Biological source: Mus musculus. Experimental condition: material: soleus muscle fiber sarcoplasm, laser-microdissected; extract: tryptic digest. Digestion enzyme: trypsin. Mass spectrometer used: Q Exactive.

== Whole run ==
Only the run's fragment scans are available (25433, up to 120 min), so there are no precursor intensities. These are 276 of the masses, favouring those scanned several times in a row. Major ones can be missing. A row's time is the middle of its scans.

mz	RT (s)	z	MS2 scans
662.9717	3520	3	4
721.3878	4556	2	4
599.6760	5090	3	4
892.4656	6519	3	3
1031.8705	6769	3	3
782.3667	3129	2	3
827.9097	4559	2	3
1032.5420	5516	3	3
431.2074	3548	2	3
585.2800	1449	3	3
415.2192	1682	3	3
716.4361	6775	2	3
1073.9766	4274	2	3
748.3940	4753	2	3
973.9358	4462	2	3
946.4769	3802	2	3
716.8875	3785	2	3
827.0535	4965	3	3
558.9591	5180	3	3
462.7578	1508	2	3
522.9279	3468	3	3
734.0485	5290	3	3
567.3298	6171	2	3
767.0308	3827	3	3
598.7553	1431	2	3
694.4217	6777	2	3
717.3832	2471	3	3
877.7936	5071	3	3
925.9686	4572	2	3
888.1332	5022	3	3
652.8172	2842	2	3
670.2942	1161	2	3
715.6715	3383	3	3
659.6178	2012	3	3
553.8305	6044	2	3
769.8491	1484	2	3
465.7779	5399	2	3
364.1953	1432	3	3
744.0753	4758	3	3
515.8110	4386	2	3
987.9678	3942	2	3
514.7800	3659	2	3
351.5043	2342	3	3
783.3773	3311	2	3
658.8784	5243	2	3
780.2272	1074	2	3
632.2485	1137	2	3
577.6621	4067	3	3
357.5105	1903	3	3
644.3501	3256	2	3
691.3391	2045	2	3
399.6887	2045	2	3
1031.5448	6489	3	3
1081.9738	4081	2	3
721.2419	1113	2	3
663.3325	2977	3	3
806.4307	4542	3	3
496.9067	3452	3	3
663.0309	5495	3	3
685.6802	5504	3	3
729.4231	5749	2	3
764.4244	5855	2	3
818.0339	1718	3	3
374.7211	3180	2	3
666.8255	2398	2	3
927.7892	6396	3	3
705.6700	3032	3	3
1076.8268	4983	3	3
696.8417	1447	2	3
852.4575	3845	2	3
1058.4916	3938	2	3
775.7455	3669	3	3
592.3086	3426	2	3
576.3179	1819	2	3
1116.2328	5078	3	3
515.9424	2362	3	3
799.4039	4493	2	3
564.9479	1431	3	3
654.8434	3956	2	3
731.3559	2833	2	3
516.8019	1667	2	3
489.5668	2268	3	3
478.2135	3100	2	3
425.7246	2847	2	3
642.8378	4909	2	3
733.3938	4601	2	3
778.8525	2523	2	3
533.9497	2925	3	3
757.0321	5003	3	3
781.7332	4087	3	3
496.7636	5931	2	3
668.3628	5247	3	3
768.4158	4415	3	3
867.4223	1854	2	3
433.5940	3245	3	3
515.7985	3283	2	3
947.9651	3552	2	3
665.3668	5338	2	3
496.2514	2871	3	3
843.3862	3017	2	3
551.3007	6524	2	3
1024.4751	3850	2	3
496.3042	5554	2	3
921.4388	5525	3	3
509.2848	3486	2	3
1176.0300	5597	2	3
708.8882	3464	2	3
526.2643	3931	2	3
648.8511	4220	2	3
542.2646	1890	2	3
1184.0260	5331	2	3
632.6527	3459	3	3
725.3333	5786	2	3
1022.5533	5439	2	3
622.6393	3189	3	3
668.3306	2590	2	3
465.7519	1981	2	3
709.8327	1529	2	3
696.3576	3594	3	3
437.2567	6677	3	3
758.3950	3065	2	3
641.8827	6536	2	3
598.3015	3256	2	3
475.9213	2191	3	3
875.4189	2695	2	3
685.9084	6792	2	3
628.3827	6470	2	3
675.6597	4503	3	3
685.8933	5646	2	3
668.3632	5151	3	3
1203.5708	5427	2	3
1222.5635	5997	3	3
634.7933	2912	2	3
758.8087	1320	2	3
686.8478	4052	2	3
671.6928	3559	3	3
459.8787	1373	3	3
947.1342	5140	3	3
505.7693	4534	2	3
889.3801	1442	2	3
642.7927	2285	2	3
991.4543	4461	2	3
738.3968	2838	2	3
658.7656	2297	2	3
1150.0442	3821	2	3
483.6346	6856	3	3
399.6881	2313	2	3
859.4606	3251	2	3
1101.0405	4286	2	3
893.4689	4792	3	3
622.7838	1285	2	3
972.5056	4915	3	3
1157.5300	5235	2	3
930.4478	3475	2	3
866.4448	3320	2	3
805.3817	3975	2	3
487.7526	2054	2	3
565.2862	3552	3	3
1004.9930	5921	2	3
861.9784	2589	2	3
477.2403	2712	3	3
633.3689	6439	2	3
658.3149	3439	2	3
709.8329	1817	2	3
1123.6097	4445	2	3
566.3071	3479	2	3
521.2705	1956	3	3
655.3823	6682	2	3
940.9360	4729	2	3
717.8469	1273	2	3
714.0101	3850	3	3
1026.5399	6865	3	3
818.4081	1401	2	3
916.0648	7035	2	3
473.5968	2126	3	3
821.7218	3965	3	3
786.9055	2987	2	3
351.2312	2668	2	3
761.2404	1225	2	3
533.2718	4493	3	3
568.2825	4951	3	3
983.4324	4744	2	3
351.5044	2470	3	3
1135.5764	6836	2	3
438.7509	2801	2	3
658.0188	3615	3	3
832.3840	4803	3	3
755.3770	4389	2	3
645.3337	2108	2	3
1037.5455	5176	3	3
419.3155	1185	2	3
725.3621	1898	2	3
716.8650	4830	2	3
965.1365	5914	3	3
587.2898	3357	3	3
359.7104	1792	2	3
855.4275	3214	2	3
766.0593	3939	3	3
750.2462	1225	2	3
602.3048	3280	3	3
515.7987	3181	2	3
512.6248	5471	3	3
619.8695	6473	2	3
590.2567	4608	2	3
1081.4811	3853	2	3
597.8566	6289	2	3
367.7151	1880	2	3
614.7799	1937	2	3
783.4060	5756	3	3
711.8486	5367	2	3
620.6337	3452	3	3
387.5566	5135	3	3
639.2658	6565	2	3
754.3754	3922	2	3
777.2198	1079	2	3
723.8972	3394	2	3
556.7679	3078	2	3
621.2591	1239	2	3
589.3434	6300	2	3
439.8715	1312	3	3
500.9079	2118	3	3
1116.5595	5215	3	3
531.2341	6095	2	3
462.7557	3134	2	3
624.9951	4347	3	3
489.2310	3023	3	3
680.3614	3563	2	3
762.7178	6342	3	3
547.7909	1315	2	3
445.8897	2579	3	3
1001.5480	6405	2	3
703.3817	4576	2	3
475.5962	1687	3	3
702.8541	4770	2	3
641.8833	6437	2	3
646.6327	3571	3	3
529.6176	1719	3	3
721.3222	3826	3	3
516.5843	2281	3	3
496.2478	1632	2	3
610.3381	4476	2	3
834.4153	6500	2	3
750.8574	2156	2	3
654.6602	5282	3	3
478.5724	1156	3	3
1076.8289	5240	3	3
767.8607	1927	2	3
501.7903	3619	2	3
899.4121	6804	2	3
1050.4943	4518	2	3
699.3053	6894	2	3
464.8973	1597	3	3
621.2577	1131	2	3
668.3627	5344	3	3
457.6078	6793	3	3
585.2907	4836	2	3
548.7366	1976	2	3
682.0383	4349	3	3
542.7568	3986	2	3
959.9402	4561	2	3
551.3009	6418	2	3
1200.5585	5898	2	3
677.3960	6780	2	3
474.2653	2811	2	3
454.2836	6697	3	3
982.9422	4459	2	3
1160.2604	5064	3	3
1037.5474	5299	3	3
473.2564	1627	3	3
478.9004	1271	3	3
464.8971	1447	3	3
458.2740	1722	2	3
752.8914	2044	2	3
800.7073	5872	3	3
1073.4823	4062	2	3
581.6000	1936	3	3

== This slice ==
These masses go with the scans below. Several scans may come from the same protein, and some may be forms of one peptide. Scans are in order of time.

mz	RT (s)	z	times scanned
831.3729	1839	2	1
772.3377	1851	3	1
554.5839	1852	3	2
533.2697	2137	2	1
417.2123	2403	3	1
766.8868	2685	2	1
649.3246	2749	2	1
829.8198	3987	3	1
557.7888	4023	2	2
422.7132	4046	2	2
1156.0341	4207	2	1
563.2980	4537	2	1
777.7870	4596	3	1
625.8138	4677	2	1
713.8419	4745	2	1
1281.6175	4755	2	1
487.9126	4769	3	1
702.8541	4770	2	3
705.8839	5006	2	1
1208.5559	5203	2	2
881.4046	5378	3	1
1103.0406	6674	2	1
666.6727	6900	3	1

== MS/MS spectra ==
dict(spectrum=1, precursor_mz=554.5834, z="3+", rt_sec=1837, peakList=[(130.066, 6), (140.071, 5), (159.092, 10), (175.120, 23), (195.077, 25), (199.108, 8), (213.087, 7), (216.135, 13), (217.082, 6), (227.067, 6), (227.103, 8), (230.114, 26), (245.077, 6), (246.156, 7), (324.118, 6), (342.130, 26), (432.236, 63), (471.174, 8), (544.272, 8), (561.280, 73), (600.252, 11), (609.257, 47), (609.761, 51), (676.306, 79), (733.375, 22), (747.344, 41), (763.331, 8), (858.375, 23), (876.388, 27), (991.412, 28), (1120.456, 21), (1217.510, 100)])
Explained peaks:
y(1) 175.120
y(2) 246.156
y(3) 432.236
y(4) 561.280
y(5) 676.306
y(6) 747.344
y(7) 876.388
y(8) 991.412
y(9) 1120.456
y(10) 1217.510
y(10)^2 609.257
b(2) 230.114
y(7)-H2O 858.375
y(10)-H2O^2 600.252
b(2)-NH3 213.087
internal PE-CO 199.108
internal SK 216.135
internal ED-CO 217.082
internal ED-H2O 227.067
internal PE 227.103
internal ED 245.077
internal PED-H2O 324.118
internal PED 342.130
internal PEDE 471.174
immonium W 159.092
y(10)^2+i 609.761
Putative peptide: TQSKPEDEADEWAR
Match probability: 99%
From: LIM domain-binding protein 3 (Ldb3, Q9JKS4)

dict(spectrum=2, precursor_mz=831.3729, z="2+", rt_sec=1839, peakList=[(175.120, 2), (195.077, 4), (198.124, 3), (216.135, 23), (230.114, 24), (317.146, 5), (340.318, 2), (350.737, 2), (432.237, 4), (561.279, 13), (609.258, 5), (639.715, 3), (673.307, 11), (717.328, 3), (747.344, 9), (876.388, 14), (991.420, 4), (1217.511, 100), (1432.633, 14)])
The same neutral mass as scan 1, in a different charge state and at about the same time. Shared peaks include that scan's y(1), y(3), y(4), y(6), y(7), y(8), y(10) and y(10)^2.
Explained peaks:
y(1) 175.120
y(3) 432.237
y(4) 561.279
y(6) 747.344
y(7) 876.388
y(8) 991.420
y(10) 1217.511
y(10)^2 609.258
y(11)^2 673.307
y(12) 1432.633
b(2) 230.114
b(3) 317.146
internal SK-H2O 198.124
internal SK 216.135
Putative peptide: TQSKPEDEADEWAR
Match probability: 99%
From: LIM domain-binding protein 3 (Ldb3, Q9JKS4)

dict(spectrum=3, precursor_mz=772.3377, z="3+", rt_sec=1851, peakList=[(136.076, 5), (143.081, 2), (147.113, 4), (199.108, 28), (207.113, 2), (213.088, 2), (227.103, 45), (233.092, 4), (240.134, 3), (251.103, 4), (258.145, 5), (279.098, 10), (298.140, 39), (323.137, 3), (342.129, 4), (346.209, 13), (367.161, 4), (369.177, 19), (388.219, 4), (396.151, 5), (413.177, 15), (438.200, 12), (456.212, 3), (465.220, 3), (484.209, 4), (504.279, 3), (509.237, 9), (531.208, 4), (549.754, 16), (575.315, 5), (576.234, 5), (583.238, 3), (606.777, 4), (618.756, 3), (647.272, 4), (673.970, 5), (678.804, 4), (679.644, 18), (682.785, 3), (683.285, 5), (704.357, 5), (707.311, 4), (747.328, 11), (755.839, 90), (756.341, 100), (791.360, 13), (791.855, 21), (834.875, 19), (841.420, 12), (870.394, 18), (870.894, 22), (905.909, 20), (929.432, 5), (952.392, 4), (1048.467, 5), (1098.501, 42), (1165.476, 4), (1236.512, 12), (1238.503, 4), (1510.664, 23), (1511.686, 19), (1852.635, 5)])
Explained peaks:
y(1) 147.113
y(3) 346.209
y(5) 504.279
y(6) 575.315
y(7) 704.357
y(8) 841.420
y(10) 1098.501
y(10)^2 549.754
y(11)^2 606.777
y(13)^2 678.804
y(14)^2 707.311
y(15) 1510.664
y(15)^2 755.839
y(16)^2 791.360
y(17)^2 834.875
y(18)^2 870.394
y(19)^2 905.909
y(21)^3 679.644
b(2) 279.098
b(5) 576.234
b(6) 647.272
y(2)-NH3 258.145
y(15)-NH3^2 747.328
a(2) 251.103
internal AA 143.081
internal PE-CO 199.108
internal DP 213.088
internal PE 227.103
internal PEA 298.140
internal DPE 342.129
internal PEAA 369.177
internal PGSGN 413.177
internal PEAAS 456.212
immonium Y 136.076
y(15)^2+i 756.341
y(16)^2+i 791.855
y(18)^2+i 870.894
Putative peptide: YDPEAASAPGSGNPC[Carbamidomethyl]HEASAAQK
Match probability: 99%
From: Dermcidin (DCD, P81605, Homo sapiens), a common contaminant

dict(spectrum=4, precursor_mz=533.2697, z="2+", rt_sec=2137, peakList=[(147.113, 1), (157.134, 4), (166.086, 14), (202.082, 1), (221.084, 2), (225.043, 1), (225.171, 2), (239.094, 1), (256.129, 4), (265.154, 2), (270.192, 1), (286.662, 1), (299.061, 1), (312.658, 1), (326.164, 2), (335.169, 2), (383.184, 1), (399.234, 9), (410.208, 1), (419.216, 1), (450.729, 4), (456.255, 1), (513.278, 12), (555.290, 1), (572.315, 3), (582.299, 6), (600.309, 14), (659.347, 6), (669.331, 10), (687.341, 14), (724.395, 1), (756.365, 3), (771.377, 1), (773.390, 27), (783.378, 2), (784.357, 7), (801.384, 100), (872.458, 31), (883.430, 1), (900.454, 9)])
Explained peaks:
y(1) 166.086
y(2) 265.154
b(2) 270.192
b(3) 399.234
b(4) 456.255
b(5) 513.278
b(6) 600.309
b(7) 687.341
b(8) 801.384
b(9) 900.454
b(9)^2 450.729
b(6)-H2O 582.299
b(7)-H2O 669.331
b(7)-H2O^2 335.169
b(8)-H2O 783.378
b(8)-NH3 784.357
b(9)-NH3 883.430
a(6) 572.315
a(7) 659.347
a(8) 773.390
a(9) 872.458
internal SN 202.082
Putative peptide: RIEGGSSNVF
Match probability: 99%
From: Myosin regulatory light chain 2, ventricular/cardiac muscle isoform (Myl2, P51667)

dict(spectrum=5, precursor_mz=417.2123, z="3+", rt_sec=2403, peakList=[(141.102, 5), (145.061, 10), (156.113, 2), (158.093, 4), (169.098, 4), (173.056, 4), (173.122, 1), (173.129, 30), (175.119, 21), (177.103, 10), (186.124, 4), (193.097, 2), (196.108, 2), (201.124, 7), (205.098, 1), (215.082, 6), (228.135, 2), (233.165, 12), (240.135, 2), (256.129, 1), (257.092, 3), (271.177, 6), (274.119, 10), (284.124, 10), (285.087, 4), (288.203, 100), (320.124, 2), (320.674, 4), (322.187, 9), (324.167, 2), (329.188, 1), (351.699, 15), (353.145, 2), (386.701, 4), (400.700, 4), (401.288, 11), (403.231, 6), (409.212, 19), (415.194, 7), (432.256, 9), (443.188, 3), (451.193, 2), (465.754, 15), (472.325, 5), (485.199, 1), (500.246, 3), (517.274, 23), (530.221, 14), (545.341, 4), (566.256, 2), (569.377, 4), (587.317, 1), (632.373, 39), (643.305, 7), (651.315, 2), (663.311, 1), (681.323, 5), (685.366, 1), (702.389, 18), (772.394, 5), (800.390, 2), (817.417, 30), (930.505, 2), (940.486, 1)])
Explained peaks:
y(1) 175.119
y(2) 288.203
y(3) 403.231
y(4) 517.274
y(5) 702.389
y(5)^2 351.699
y(6) 817.417
y(6)^2 409.212
y(7) 930.505
y(7)^2 465.754
b(2) 173.056
b(3) 320.124
y(1)-NH3 158.093
y(2)-NH3 271.177
y(4)-NH3 500.246
y(5)-NH3 685.366
y(6)-NH3 800.390
y(6)-NH3^2 400.700
b(4)-H2O 415.194
b(5)-H2O 530.221
a(2) 145.061
internal GF-CO 177.103
internal GF 205.098
Putative peptide: DGFIDK[Carbamidomethyl]NDLR
Match probability: 90%
From: Myosin regulatory light chain 2, ventricular/cardiac muscle isoform (Myl2, P51667)

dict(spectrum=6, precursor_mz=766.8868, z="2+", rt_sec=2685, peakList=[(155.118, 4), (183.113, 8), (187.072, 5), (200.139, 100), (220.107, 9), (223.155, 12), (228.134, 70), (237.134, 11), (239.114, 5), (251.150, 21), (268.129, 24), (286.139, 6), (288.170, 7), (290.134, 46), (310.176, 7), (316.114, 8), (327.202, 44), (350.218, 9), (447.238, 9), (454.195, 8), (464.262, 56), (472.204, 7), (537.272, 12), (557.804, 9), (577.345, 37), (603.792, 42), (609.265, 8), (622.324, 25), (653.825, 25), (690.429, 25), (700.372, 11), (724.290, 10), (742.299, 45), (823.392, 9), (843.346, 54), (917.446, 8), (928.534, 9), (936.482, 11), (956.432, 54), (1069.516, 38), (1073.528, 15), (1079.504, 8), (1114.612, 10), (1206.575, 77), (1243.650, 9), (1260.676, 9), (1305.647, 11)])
Explained peaks:
y(2) 290.134
y(6) 742.299
y(7) 843.346
y(8) 956.432
y(9) 1069.516
y(10) 1206.575
y(10)^2 603.792
y(11) 1305.647
b(2) 228.134
b(3) 327.202
b(4) 464.262
b(5) 577.345
b(6) 690.429
b(8) 928.534
b(10)^2 557.804
b(11) 1243.650
b(11)^2 622.324
b(12)^2 700.372
y(6)-H2O 724.290
b(3)-NH3 310.176
b(4)-NH3 447.238
a(2) 200.139
internal GE 187.072
internal HI-CO 223.155
internal VH 237.134
internal TH 239.114
internal HI 251.150
internal EK[Formyl]-H2O 268.129
internal EK[Formyl] 286.139
internal GEE 316.114
internal LVH 350.218
internal GEEK[Formyl] 472.204
Putative peptide: NLVHIITHGEEK[Formyl]D
Match probability: 90%
From: Myosin regulatory light chain 2, ventricular/cardiac muscle isoform (Myl2, P51667)

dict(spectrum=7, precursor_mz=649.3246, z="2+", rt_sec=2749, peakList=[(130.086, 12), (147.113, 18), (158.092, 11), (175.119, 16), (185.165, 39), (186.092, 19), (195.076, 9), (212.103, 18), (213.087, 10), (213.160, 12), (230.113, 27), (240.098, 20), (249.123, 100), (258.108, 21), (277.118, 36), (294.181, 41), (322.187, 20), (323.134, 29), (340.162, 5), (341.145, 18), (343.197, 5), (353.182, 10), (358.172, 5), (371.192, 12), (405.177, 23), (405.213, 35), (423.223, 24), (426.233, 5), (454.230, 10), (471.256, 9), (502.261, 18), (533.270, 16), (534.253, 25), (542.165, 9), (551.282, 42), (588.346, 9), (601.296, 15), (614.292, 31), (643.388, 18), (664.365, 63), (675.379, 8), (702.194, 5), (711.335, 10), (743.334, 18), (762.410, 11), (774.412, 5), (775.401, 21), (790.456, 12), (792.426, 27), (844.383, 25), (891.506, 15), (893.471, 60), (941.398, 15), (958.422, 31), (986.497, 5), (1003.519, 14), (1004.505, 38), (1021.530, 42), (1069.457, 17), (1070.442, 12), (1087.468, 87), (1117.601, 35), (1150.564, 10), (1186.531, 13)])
Explained peaks:
y(1) 147.113
y(2) 294.181
y(3) 423.223
y(4) 551.282
y(5) 664.365
y(6) 792.426
y(7) 893.471
y(8) 1021.530
y(9) 1150.564
b(2) 277.118
b(3) 405.177
y(1)-NH3 130.086
y(3)-H2O 405.213
y(4)-H2O 533.270
y(4)-NH3 534.253
y(6)-H2O 774.412
y(6)-NH3 775.401
y(8)-H2O 1003.519
y(8)-NH3 1004.505
y(8)-H2O^2 502.261
a(2) 249.123
internal QT-H2O 212.103
internal QT 230.113
internal EQ-H2O 240.098
internal EQ 258.108
internal QTQ-H2O 340.162
internal TQI 343.197
internal IQE-H2O 353.182
internal QTQ 358.172
internal IQE 371.192
internal QTQI 471.256
Putative peptide: FEQTQIQEFK
Match probability: 99%
From: Myosin regulatory light chain 2, ventricular/cardiac muscle isoform (Myl2, P51667)
Further peaks fit a co-eluting peptide: LVENTEYEFR, 2+, precursor 650.31. Ions: y(1) 175.119, b(2) 213.160, y(2) 322.187, y(4) 614.292, y(5) 743.334, y(6) 844.383, y(7) 958.422, y(8) 1087.468, y(9) 1186.531

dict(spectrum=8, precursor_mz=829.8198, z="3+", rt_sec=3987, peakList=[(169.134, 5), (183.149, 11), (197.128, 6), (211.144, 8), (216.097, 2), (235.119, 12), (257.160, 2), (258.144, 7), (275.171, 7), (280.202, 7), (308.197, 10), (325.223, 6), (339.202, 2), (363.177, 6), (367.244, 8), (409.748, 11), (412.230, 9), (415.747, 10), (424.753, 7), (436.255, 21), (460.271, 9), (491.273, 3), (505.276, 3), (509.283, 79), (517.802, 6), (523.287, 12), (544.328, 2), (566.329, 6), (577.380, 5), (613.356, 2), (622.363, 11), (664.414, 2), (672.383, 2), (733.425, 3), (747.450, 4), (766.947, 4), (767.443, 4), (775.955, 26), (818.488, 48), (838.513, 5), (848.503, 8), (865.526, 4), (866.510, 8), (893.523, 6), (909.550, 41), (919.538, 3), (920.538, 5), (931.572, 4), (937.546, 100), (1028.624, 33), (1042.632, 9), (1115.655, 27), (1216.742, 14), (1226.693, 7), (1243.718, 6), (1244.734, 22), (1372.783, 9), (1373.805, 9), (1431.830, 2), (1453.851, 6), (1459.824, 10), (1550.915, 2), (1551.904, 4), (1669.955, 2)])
Explained peaks:
y(2) 275.171
y(3) 412.230
y(4) 509.283
y(5) 622.363
y(7) 818.488
y(7)^2 409.748
y(8) 931.572
y(9) 1028.624
y(10) 1115.655
y(11) 1243.718
y(13) 1453.851
y(14) 1550.915
y(14)^2 775.955
b(3) 367.244
b(5) 577.380
b(6) 664.414
b(8) 866.510
b(9) 937.546
b(10)^2 517.802
b(11)^2 566.329
b(12) 1244.734
b(13) 1372.783
b(14) 1459.824
b(16) 1669.955
y(2)-H2O 257.160
y(2)-NH3 258.144
y(4)-H2O 491.273
y(11)-NH3 1226.693
y(11)-H2O^2 613.356
y(14)-H2O^2 766.947
y(14)-NH3^2 767.443
b(7)-H2O 747.450
b(8)-H2O 848.503
b(8)-H2O^2 424.753
b(9)-H2O 919.538
b(9)-H2O^2 460.271
a(8) 838.513
a(9) 909.550
a(12) 1216.742
a(14) 1431.830
internal PV-CO 169.134
internal PI-CO 183.149
internal PV 197.128
internal PI 211.144
internal QS 216.097
internal PH 235.119
internal PIP 308.197
internal PIQ 339.202
internal PHQ 363.177
internal PPIQ 436.255
internal PPIQS 523.287
internal PVIPHQ 672.383
Putative peptide: RPIPISTTAPPIQSPLPVIPHQK
Match probability: 99%
From: LIM domain-binding protein 3 (Ldb3, Q9JKS4)

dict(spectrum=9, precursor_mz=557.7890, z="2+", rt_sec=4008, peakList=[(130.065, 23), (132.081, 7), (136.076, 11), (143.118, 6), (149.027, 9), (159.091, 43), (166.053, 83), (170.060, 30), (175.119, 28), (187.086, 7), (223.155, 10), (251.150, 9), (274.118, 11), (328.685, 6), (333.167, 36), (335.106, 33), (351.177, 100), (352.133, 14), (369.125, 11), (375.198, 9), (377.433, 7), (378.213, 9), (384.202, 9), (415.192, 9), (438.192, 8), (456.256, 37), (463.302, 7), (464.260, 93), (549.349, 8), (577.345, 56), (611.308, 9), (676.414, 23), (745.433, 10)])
Explained peaks:
y(1) 166.053
y(2) 352.133
b(3) 351.177
b(4) 464.260
b(5) 577.345
b(6) 676.414
b(3)-H2O 333.167
b(7)-H2O 745.433
a(5) 549.349
internal HI-CO 223.155
internal HI 251.150
internal SW 274.118
internal VHII 463.302
immonium W 159.091
Putative peptide: NVHIIVSWM[Oxidation]
Match probability: 98%
From: ADP/ATP translocase 1 (Slc25a4, P48962)

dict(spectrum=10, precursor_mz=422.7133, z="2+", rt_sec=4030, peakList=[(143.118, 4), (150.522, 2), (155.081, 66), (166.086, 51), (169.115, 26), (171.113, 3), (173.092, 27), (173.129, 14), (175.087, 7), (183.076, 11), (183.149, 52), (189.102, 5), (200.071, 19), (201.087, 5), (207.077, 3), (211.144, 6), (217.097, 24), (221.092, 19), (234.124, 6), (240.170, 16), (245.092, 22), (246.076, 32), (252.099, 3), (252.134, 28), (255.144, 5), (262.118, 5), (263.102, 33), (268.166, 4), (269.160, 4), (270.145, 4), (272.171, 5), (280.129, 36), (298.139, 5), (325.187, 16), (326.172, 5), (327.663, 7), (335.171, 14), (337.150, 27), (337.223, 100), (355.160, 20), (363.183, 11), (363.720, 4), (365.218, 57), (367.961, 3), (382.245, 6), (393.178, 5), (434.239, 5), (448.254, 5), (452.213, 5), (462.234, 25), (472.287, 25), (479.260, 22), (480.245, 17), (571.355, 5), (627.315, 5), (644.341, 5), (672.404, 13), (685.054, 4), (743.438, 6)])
Explained peaks:
y(1) 166.086
y(2) 280.129
y(6) 644.341
b(2) 201.087
b(3) 298.139
b(4) 355.160
b(5) 452.213
y(2)-H2O 262.118
y(2)-NH3 263.102
y(6)-NH3 627.315
b(2)-H2O 183.076
b(4)-H2O 337.150
a(2) 173.092
a(3) 270.145
internal PGP 252.134
internal GPI 268.166
internal PIN 325.187
internal PGPI 365.218
internal PGPIN 479.260
Putative peptide: EAPGPINF
Match probability: 99%
From: Myosin regulatory light chain 2, ventricular/cardiac muscle isoform (Myl2, P51667) (or a close relative)

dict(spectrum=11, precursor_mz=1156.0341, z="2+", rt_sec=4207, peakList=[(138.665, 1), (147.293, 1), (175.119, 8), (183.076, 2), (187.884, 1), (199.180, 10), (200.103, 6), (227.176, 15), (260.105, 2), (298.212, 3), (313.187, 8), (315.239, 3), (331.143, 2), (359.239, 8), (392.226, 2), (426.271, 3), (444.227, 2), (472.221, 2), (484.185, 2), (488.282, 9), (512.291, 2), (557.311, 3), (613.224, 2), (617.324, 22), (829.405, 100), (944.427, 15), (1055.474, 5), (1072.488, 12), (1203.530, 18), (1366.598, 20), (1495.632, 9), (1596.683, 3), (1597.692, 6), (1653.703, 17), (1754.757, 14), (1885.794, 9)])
Explained peaks:
y(1) 175.119
y(3) 359.239
y(4) 488.282
y(5) 617.324
y(7) 829.405
y(8) 944.427
y(9) 1072.488
y(10) 1203.530
y(11) 1366.598
y(12) 1495.632
y(13) 1596.683
y(14) 1653.703
y(15) 1754.757
y(16) 1885.794
b(2) 227.176
b(3) 298.212
b(4) 426.271
b(5) 557.311
a(2) 199.180
internal AQ 200.103
internal QM 260.105
internal LAQ 313.187
internal AQM 331.143
internal LAQM 444.227
Putative peptide: ILAQMTGTEYMQDPDEEALR
Match probability: 99%
From: LIM domain-binding protein 3 (Ldb3, Q9JKS4)

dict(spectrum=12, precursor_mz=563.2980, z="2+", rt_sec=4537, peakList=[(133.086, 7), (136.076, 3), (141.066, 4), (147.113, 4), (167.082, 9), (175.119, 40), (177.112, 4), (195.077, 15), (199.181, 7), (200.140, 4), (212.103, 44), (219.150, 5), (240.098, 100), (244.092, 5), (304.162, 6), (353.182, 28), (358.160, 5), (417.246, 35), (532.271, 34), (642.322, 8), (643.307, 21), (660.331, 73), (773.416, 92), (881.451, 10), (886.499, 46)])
Explained peaks:
y(1) 175.119
y(2) 304.162
y(4) 532.271
y(5) 660.331
y(6) 773.416
b(3) 353.182
y(5)-H2O 642.322
y(5)-NH3 643.307
internal VEE 358.160
Putative peptide: [Gln->pyro-Glu]-QLQLQVEER
Match probability: 60%

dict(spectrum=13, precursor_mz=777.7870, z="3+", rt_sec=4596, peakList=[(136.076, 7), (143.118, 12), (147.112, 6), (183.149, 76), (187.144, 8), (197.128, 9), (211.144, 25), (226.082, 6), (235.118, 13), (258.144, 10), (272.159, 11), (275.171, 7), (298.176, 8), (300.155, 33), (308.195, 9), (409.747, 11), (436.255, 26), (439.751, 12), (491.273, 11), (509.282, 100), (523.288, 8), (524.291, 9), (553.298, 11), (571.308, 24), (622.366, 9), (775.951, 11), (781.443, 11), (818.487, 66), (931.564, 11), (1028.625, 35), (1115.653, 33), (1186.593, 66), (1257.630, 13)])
Against scan 8, this peptide measures about 156.10 Da lighter. Shared peaks include scan 8's y(4), y(5), y(7), y(7)^2, y(8), y(9), y(10) and y(14)^2. Moved by the same mass: scan 8's b(3) to 211.144 (b(2) here), b(9) to 781.443 (b(8) here).
Explained peaks:
y(1) 147.112
y(2) 275.171
y(4) 509.282
y(5) 622.366
y(7) 818.487
y(7)^2 409.747
y(8) 931.564
y(9) 1028.625
y(10) 1115.653
y(14)^2 775.951
b(2) 211.144
b(3) 308.195
b(8) 781.443
y(2)-NH3 258.144
y(4)-H2O 491.273
a(2) 183.149
internal PV 197.128
internal PH 235.118
internal PIS 298.176
internal PPIQ 436.255
internal PPIQS 523.288
internal PISTTA 571.308
Putative peptide: PIPISTTAPPIQSPLPVIPHQK
Match probability: 99%
From: LIM domain-binding protein 3 (Ldb3, Q9JKS4)

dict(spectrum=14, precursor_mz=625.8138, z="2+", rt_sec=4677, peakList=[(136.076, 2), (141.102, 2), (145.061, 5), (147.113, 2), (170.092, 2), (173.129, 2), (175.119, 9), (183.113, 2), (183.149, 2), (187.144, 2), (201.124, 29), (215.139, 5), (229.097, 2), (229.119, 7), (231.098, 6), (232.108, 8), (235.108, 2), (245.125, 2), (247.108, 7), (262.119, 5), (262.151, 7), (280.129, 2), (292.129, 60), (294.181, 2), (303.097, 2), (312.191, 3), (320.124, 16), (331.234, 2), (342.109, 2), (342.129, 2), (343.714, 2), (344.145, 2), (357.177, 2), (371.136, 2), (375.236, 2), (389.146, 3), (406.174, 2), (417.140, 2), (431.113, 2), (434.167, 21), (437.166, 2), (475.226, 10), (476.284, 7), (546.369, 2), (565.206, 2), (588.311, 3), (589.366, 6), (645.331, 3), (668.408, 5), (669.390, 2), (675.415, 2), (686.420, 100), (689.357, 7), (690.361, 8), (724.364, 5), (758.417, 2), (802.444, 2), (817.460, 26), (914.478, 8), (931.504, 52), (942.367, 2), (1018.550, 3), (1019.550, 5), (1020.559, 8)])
Explained peaks:
y(1) 175.119
y(2) 262.151
y(3) 375.236
y(4) 476.284
y(5) 589.366
y(6) 686.420
y(6)^2 343.714
y(7) 817.460
y(8) 931.504
b(2) 320.124
b(3) 434.167
b(4) 565.206
y(2)-NH3 245.125
y(6)-H2O 668.408
y(6)-NH3 669.390
y(8)-NH3 914.478
b(3)-NH3 417.140
a(1) 145.061
a(2) 292.129
a(3) 406.174
internal IS-CO 173.129
internal IS-H2O 183.113
internal LT-CO 187.144
internal IS 201.124
internal LT 215.139
internal FN 262.119
internal PLT-H2O 294.181
internal PLT 312.191
Putative peptide: [Carbamidomethyl]-DFNMPLTISR
Match probability: 55%
Next best: D[Carbamidomethyl]FNMPLTISR [10%]
These differ only in where the modification sits.
From: LIM domain-binding protein 3 (Ldb3, Q9JKS4), if the peptide is right

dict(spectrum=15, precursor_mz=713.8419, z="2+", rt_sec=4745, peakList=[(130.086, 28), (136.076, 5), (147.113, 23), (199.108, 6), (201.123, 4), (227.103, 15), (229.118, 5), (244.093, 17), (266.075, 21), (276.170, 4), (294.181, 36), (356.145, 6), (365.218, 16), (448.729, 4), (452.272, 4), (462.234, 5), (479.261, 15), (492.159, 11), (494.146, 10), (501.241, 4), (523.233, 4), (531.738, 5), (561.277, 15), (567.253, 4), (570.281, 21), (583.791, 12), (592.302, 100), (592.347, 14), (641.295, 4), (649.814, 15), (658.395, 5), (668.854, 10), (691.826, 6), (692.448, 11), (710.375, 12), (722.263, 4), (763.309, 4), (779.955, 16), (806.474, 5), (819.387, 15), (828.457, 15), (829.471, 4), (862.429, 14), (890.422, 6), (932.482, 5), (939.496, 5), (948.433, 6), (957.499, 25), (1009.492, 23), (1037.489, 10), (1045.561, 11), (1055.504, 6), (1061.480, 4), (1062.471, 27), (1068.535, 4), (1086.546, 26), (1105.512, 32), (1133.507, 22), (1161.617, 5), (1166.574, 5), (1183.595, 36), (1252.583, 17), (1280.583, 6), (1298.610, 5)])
Explained peaks:
y(1) 147.113
y(2) 294.181
y(3) 365.218
y(4) 479.261
y(5) 592.347
y(7) 806.474
y(8) 957.499
y(9) 1086.546
y(10) 1183.595
y(10)^2 592.302
y(11)^2 649.814
b(3) 244.093
b(7) 722.263
b(9) 948.433
b(10) 1062.471
b(11) 1133.507
b(12) 1280.583
y(1)-NH3 130.086
y(2)-H2O 276.170
y(4)-NH3 462.234
y(8)-H2O 939.496
y(9)-H2O 1068.535
y(10)-NH3 1166.574
y(10)-NH3^2 583.791
y(11)-NH3^2 641.295
a(11) 1105.512
a(12) 1252.583
internal PE-CO 199.108
internal PE 227.103
Putative peptide: GADPEETILNAFK and a sodium ion in place of a proton (+21.982 Da), position not fixed by the fragments
Match probability: 90%
From: Myosin regulatory light chain 2, ventricular/cardiac muscle isoform (Myl2, P51667)

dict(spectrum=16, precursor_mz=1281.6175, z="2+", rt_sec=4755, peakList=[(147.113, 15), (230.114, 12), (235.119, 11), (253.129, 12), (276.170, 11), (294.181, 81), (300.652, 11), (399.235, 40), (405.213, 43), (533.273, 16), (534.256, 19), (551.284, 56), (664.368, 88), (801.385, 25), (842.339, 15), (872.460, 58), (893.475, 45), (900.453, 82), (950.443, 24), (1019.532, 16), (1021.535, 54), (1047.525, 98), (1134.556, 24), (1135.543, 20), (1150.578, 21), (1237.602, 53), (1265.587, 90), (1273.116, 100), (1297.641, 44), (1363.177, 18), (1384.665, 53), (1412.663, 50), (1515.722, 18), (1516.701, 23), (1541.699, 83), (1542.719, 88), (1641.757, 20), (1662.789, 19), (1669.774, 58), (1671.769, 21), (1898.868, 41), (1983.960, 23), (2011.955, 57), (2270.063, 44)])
Relative to scan 7, this peptide measures about 1264.59 Da heavier. The peaks in common include scan 7's y(1), y(2), y(4), y(5), y(7), y(8) and y(9). Shifted by that mass: scan 7's b(2) to 1541.699 (b(14) here), b(3) to 1669.774 (b(15) here).
Explained peaks:
y(1) 147.113
y(2) 294.181
y(4) 551.284
y(5) 664.368
y(7) 893.475
y(8) 1021.535
y(9) 1150.578
y(10) 1297.641
y(12) 1515.722
y(13) 1662.789
b(3) 399.235
b(8) 801.385
b(9) 900.453
b(10) 1047.525
b(11) 1134.556
b(12) 1265.587
b(13) 1412.663
b(14) 1541.699
b(15) 1669.774
b(17) 1898.868
b(18) 2011.955
y(2)-H2O 276.170
y(3)-H2O 405.213
y(4)-H2O 533.273
y(4)-NH3 534.256
a(9) 872.460
a(10) 1019.532
a(12) 1237.602
a(13) 1384.665
a(18) 1983.960
precursor-NH3^2 1273.116
internal QT 230.114
Putative peptide: RIEGGSSNVFSMFEQTQIQEFK
Match probability: 99%
From: Myosin regulatory light chain 2, ventricular/cardiac muscle isoform (Myl2, P51667)

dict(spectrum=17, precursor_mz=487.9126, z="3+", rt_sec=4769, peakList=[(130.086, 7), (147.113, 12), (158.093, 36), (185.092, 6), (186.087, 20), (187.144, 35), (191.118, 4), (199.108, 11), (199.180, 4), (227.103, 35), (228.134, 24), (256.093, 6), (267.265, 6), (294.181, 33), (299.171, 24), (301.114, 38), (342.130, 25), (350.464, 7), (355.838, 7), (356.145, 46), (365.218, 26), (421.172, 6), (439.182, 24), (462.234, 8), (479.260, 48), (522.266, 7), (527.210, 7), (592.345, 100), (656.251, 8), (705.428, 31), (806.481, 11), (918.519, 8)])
Against scan 15, this peptide measures about 35.05 Da heavier. The peaks in common include scan 15's y(1), y(2), y(3), y(4), y(5) and y(7).
Explained peaks:
y(1) 147.113
y(2) 294.181
y(3) 365.218
y(4) 479.260
y(5) 592.345
y(6) 705.428
y(7) 806.481
b(2) 186.087
b(3) 301.114
b(5) 527.210
b(6) 656.251
y(1)-NH3 130.086
y(4)-NH3 462.234
a(2) 158.093
internal PE-CO 199.108
internal PE 227.103
internal LN 228.134
internal LNA 299.171
internal DPE 342.130
internal PEE 356.145
Putative peptide: [Carbamidomethyl]-GADPEETILNAFK
Match probability: 75%
From: Myosin regulatory light chain 2, ventricular/cardiac muscle isoform (Myl2, P51667), if the peptide is right

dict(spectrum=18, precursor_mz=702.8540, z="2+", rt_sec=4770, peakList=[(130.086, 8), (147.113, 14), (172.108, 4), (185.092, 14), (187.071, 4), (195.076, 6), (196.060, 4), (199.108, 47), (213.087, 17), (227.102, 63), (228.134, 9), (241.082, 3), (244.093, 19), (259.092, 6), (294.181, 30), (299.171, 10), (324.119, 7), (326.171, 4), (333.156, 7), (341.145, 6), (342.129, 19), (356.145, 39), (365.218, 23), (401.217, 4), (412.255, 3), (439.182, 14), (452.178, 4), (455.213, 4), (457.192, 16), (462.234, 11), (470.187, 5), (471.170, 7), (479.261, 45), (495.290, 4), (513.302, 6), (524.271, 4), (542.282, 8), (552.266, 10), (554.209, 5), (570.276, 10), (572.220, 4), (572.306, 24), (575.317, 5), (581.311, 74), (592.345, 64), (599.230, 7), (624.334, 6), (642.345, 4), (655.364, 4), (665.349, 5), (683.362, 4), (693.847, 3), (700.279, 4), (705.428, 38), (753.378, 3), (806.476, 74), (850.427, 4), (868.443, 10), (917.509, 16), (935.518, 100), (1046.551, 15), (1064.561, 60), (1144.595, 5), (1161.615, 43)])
Compared with scan 15, this peptide measures about 21.98 Da lighter. Shared peaks include that scan's b(3), y(1), y(2), y(3), y(4), y(5) and y(7). Moved by the same mass, divided by the ion's charge: scan 15's b(7) to 700.279, y(8) to 935.518, y(9) to 1064.561, y(10) to 1161.615, y(10)^2 to 581.311.
Explained peaks:
y(1) 147.113
y(2) 294.181
y(3) 365.218
y(4) 479.261
y(5) 592.345
y(6) 705.428
y(7) 806.476
y(8) 935.518
y(9) 1064.561
y(10) 1161.615
y(10)^2 581.311
b(3) 244.093
b(4) 341.145
b(5) 470.187
b(6) 599.230
b(7) 700.279
y(1)-NH3 130.086
y(4)-NH3 462.234
y(5)-NH3 575.317
y(8)-H2O 917.509
y(9)-H2O 1046.551
y(9)-NH3^2 524.271
y(10)-NH3 1144.595
y(10)-H2O^2 572.306
b(5)-H2O 452.178
precursor-H2O^2 693.847
internal DP-CO 185.092
internal AD 187.071
internal PE-CO 199.108
internal DP 213.087
internal PE 227.102
internal LN 228.134
internal EE-H2O 241.082
internal EE 259.092
internal LNA 299.171
internal DPE-H2O 324.119
internal NAF 333.156
internal DPE 342.129
internal PEE 356.145
internal ILNA 412.255
internal PEET 457.192
internal DPEE 471.170
internal PEETI 570.276
internal PEETIL 683.362
Putative peptide: GADPEETILNAFK
Match probability: 99%
From: Myosin regulatory light chain 2, ventricular/cardiac muscle isoform (Myl2, P51667)

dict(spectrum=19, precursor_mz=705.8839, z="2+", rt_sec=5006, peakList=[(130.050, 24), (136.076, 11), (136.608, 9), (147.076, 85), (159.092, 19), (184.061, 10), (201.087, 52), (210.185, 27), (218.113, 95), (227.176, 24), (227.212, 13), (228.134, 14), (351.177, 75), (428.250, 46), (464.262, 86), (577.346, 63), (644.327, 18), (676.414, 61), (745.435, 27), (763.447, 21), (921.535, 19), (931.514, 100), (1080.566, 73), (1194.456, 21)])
Against scan 9, the neutral mass is about 296.19 Da heavier. Recurring here: scan 9's b(3), b(4), b(5) and b(6).
Explained peaks:
y(1) 147.076
y(2) 218.113
b(3) 351.177
b(4) 464.262
b(5) 577.346
b(6) 676.414
b(7) 763.447
b(9) 1080.566
y(1)-NH3 130.050
y(2)-NH3 201.087
b(7)-H2O 745.435
b(8)-H2O 931.514
internal II 227.176
immonium W 159.092
Putative peptide: NVHIIVSWMIAQ
Match probability: 99%
From: ADP/ATP translocase 1 (Slc25a4, P48962)

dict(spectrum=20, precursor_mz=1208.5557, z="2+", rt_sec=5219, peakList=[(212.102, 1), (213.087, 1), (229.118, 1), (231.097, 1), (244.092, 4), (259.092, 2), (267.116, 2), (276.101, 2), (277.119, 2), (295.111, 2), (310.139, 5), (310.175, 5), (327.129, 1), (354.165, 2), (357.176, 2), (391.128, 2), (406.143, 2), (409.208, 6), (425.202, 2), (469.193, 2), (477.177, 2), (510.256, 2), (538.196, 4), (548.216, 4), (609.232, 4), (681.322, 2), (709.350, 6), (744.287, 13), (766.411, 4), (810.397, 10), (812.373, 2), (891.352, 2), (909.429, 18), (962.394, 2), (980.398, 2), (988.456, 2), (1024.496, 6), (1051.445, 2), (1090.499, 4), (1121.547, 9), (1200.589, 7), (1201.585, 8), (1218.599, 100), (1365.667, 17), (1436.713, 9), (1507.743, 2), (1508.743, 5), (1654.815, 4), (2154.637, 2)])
Explained peaks:
y(2) 310.175
y(3) 425.202
y(6) 709.350
y(7) 810.397
y(9) 1024.496
y(10) 1121.547
y(11) 1218.599
y(12) 1365.667
y(13) 1436.713
y(14) 1507.743
y(15) 1654.815
b(2) 259.092
b(8) 980.398
b(9) 1051.445
y(11)-H2O 1200.589
y(11)-NH3 1201.585
b(3)-H2O 354.165
b(4)-H2O 469.193
b(6)-H2O 744.287
b(7)-H2O 891.352
b(8)-H2O 962.394
a(2) 231.097
internal PD 213.087
internal ID 229.118
internal DQ 244.092
internal M[Oxidation]F-CO 267.116
internal QM[Oxidation] 276.101
internal M[Oxidation]F 295.111
internal PPD 310.139
internal IDQ 357.176
internal DQM[Oxidation] 391.128
internal PPDV 409.208
internal PPDVT 510.256
internal DQM[Oxidation]F 538.196
Putative peptide: EEIDQM[Oxidation]FAAFPPDVTGNLDYK
Match probability: 99%
From: Myosin regulatory light chain 2, ventricular/cardiac muscle isoform (Myl2, P51667)

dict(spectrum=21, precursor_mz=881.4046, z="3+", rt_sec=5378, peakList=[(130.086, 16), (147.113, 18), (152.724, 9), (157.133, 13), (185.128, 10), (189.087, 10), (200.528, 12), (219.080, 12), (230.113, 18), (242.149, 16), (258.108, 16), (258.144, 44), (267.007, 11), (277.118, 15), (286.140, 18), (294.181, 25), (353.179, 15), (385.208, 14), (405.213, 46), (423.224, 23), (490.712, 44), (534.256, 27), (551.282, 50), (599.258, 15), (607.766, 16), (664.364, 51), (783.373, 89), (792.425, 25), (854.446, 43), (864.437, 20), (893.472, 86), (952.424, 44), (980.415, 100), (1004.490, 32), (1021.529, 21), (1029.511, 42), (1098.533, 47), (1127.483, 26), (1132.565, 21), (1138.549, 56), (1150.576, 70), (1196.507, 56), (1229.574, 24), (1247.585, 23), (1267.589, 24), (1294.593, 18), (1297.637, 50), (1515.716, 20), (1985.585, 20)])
Relative to scan 16, the neutral mass is about 79.97 Da heavier. Recurring here: scan 16's y(2), y(4), y(5), y(7), y(8), y(9), y(10) and y(12). Moved by the same mass: that scan's b(9) to 980.415, b(10) to 1127.483.
Explained peaks:
y(1) 147.113
y(2) 294.181
y(3) 423.224
y(4) 551.282
y(5) 664.364
y(6) 792.425
y(7) 893.472
y(8) 1021.529
y(9) 1150.576
y(10) 1297.637
y(12) 1515.716
b(9) 980.415
b(9)^2 490.712
b(10) 1127.483
b(11)^2 607.766
y(1)-NH3 130.086
y(3)-H2O 405.213
y(4)-NH3 534.256
y(9)-H2O 1132.565
b(8)-H3PO4 783.373
b(10)-H3PO4 1029.511
b(11)-H2O 1196.507
b(12)-H3PO4 1247.585
a(9) 952.424
internal SM 219.080
internal QT 230.113
internal QI 242.149
internal EQ 258.108
internal FE 277.118
Putative peptide: RIEGGSS[Phospho]NVFSMFEQTQIQEFK
Match probability: 55%
Next best: RIEGGS[Phospho]SNVFSMFEQTQIQEFK [40%]
These differ only in where the modification sits.
From: Myosin regulatory light chain 2, ventricular/cardiac muscle isoform (Myl2, P51667)

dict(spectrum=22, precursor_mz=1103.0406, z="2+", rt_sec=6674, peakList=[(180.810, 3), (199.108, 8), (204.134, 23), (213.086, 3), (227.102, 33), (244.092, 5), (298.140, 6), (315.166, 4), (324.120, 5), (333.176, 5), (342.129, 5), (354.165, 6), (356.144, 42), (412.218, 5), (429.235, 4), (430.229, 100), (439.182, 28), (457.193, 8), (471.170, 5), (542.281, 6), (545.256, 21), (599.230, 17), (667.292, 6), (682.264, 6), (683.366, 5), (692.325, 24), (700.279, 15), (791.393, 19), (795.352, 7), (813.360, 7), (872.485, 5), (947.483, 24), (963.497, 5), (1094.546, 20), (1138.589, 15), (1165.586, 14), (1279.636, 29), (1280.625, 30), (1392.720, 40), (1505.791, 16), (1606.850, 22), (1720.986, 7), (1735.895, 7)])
Against scan 18, this peptide measures about 800.37 Da heavier. Recurring here: that scan's b(3), b(6) and b(7). Shifted by that mass: that scan's y(1) to 947.483 (y(8) here), y(2) to 1094.546 (y(9) here), y(3) to 1165.586 (y(10) here), y(4) to 1279.636 (y(11) here), y(5) to 1392.720 (y(12) here).
Explained peaks:
y(2) 204.134
y(3) 333.176
y(4) 430.229
y(5) 545.256
y(6) 692.325
y(7) 791.393
y(8) 947.483
y(9) 1094.546
y(10) 1165.586
y(11) 1279.636
y(12) 1392.720
y(13) 1505.791
y(14) 1606.850
y(15) 1735.895
b(3) 244.092
b(6) 599.230
b(7) 700.279
b(8) 813.360
y(3)-H2O 315.166
y(4)-H2O 412.218
b(7)-H2O 682.264
b(8)-H2O 795.352
internal PE-CO 199.108
internal DP 213.086
internal PE 227.102
internal DPE-H2O 324.120
internal DPE 342.129
internal PEE 356.144
internal PEET 457.193
internal DPEE 471.170
Putative peptide: GADPEETILNAFK[Formyl]VFDPEGK
Match probability: 90%
From: Myosin regulatory light chain 2, ventricular/cardiac muscle isoform (Myl2, P51667)

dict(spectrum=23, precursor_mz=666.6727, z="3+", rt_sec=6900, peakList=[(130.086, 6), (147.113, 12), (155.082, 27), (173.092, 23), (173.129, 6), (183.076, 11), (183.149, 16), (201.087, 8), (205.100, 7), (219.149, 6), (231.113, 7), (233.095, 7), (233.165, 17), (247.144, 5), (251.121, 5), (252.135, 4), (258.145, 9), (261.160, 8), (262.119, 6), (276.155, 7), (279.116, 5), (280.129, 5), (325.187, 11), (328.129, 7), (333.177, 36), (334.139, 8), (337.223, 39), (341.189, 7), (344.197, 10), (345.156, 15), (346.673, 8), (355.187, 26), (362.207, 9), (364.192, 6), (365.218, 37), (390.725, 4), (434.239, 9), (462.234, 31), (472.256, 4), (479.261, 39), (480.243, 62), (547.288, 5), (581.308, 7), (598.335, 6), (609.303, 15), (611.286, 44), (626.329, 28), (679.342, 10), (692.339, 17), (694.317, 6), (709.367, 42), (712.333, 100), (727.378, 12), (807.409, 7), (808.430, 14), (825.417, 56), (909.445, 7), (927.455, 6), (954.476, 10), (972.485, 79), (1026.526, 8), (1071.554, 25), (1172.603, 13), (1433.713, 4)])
Explained peaks:
y(1) 147.113
y(2) 276.155
y(3) 333.177
y(4) 480.243
y(5) 611.286
y(6) 712.333
y(7) 825.417
y(8) 972.485
y(9) 1071.554
y(10) 1172.603
y(12) 1433.713
b(2) 201.087
b(7) 679.342
b(9) 927.455
b(10) 1026.526
y(1)-NH3 130.086
y(2)-H2O 258.145
y(4)-H2O 462.234
y(6)-H2O 694.317
y(7)-H2O 807.409
y(8)-H2O 954.476
b(2)-H2O 183.076
b(3)-H2O 280.129
b(6)-H2O 547.288
b(9)-H2O 909.445
a(2) 173.092
internal PG 155.082
internal TM-CO 205.100
internal VF-CO 219.149
internal TM 233.095
internal FL-CO 233.165
internal VF 247.144
internal MF-CO 251.121
internal PGP 252.135
internal FL 261.160
internal NF 262.119
internal MF 279.116
internal PIN 325.187
internal FGE 334.139
internal FLT-H2O 344.197
internal FLT 362.207
internal PGPI 365.218
internal PINF 472.256
internal PGPIN 479.261
internal PGPINF 626.329
Putative peptide: EAPGPINFTVFLTMFGEK
Match probability: 99%
From: Myosin regulatory light chain 2, ventricular/cardiac muscle isoform (Myl2, P51667) (or a close relative)

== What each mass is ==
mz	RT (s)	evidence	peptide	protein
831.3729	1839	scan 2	TQSKPEDEADEWAR	Ldb3
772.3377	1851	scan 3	YDPEAASAPGSGNPC[Carbamidomethyl]HEASAAQK	DCD of Homo sapiens, a contaminant
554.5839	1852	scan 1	TQSKPEDEADEWAR	Ldb3
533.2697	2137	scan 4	RIEGGSSNVF	Myl2
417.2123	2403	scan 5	DGFIDK[Carbamidomethyl]NDLR	Myl2
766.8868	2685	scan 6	NLVHIITHGEEK[Formyl]D	Myl2
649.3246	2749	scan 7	FEQTQIQEFK	Myl2
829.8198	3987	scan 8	RPIPISTTAPPIQSPLPVIPHQK	Ldb3
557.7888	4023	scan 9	NVHIIVSWM[Oxidation]	Slc25a4
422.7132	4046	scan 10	EAPGPINF	Myl2 (or a close relative)
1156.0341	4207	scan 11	ILAQMTGTEYMQDPDEEALR	Ldb3
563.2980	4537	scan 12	[Gln->pyro-Glu]-QLQLQVEER (uncertain)	-
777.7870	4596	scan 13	PIPISTTAPPIQSPLPVIPHQK	Ldb3
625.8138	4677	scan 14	[Carbamidomethyl]-DFNMPLTISR (uncertain)	Ldb3, if the peptide is right
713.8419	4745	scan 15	GADPEETILNAFK and a sodium ion in place of a proton (+21.982 Da), position not fixed by the fragments	Myl2
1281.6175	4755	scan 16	RIEGGSSNVFSMFEQTQIQEFK	Myl2
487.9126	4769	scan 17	[Carbamidomethyl]-GADPEETILNAFK (uncertain)	Myl2, if the peptide is right
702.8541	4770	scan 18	GADPEETILNAFK	Myl2
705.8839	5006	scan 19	NVHIIVSWMIAQ	Slc25a4
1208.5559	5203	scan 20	EEIDQM[Oxidation]FAAFPPDVTGNLDYK	Myl2
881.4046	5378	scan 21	RIEGGSS[Phospho]NVFSMFEQTQIQEFK (site uncertain)	Myl2
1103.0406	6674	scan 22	GADPEETILNAFK[Formyl]VFDPEGK	Myl2
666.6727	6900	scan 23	EAPGPINFTVFLTMFGEK	Myl2 (or a close relative)

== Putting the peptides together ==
- Scans 1, 2, 8, 11 and 13: 4 peptides of LIM domain-binding protein 3 (Ldb3, Q9JKS4). These scans cover residues 85-107, 249-262 and 274-293 of its 723 residues. Scan 14 may belong here too.
- Scans 4, 5, 6, 7, 10, 15, 16, 18, 20, 21, 22 and 23: 10 peptides of Myosin regulatory light chain 2, ventricular/cardiac muscle isoform (Myl2, P51667). These scans cover residues 9-30, 41-50, 72-89, 92-111 and 133-166 of its 166 residues. 2 of the peptides could also come from a close relative. Scan 17 may belong here too.
- Scans 9 and 19: 2 peptides of ADP/ATP translocase 1 (Slc25a4, P48962). These scans cover residues 207-218 of its 298 residues.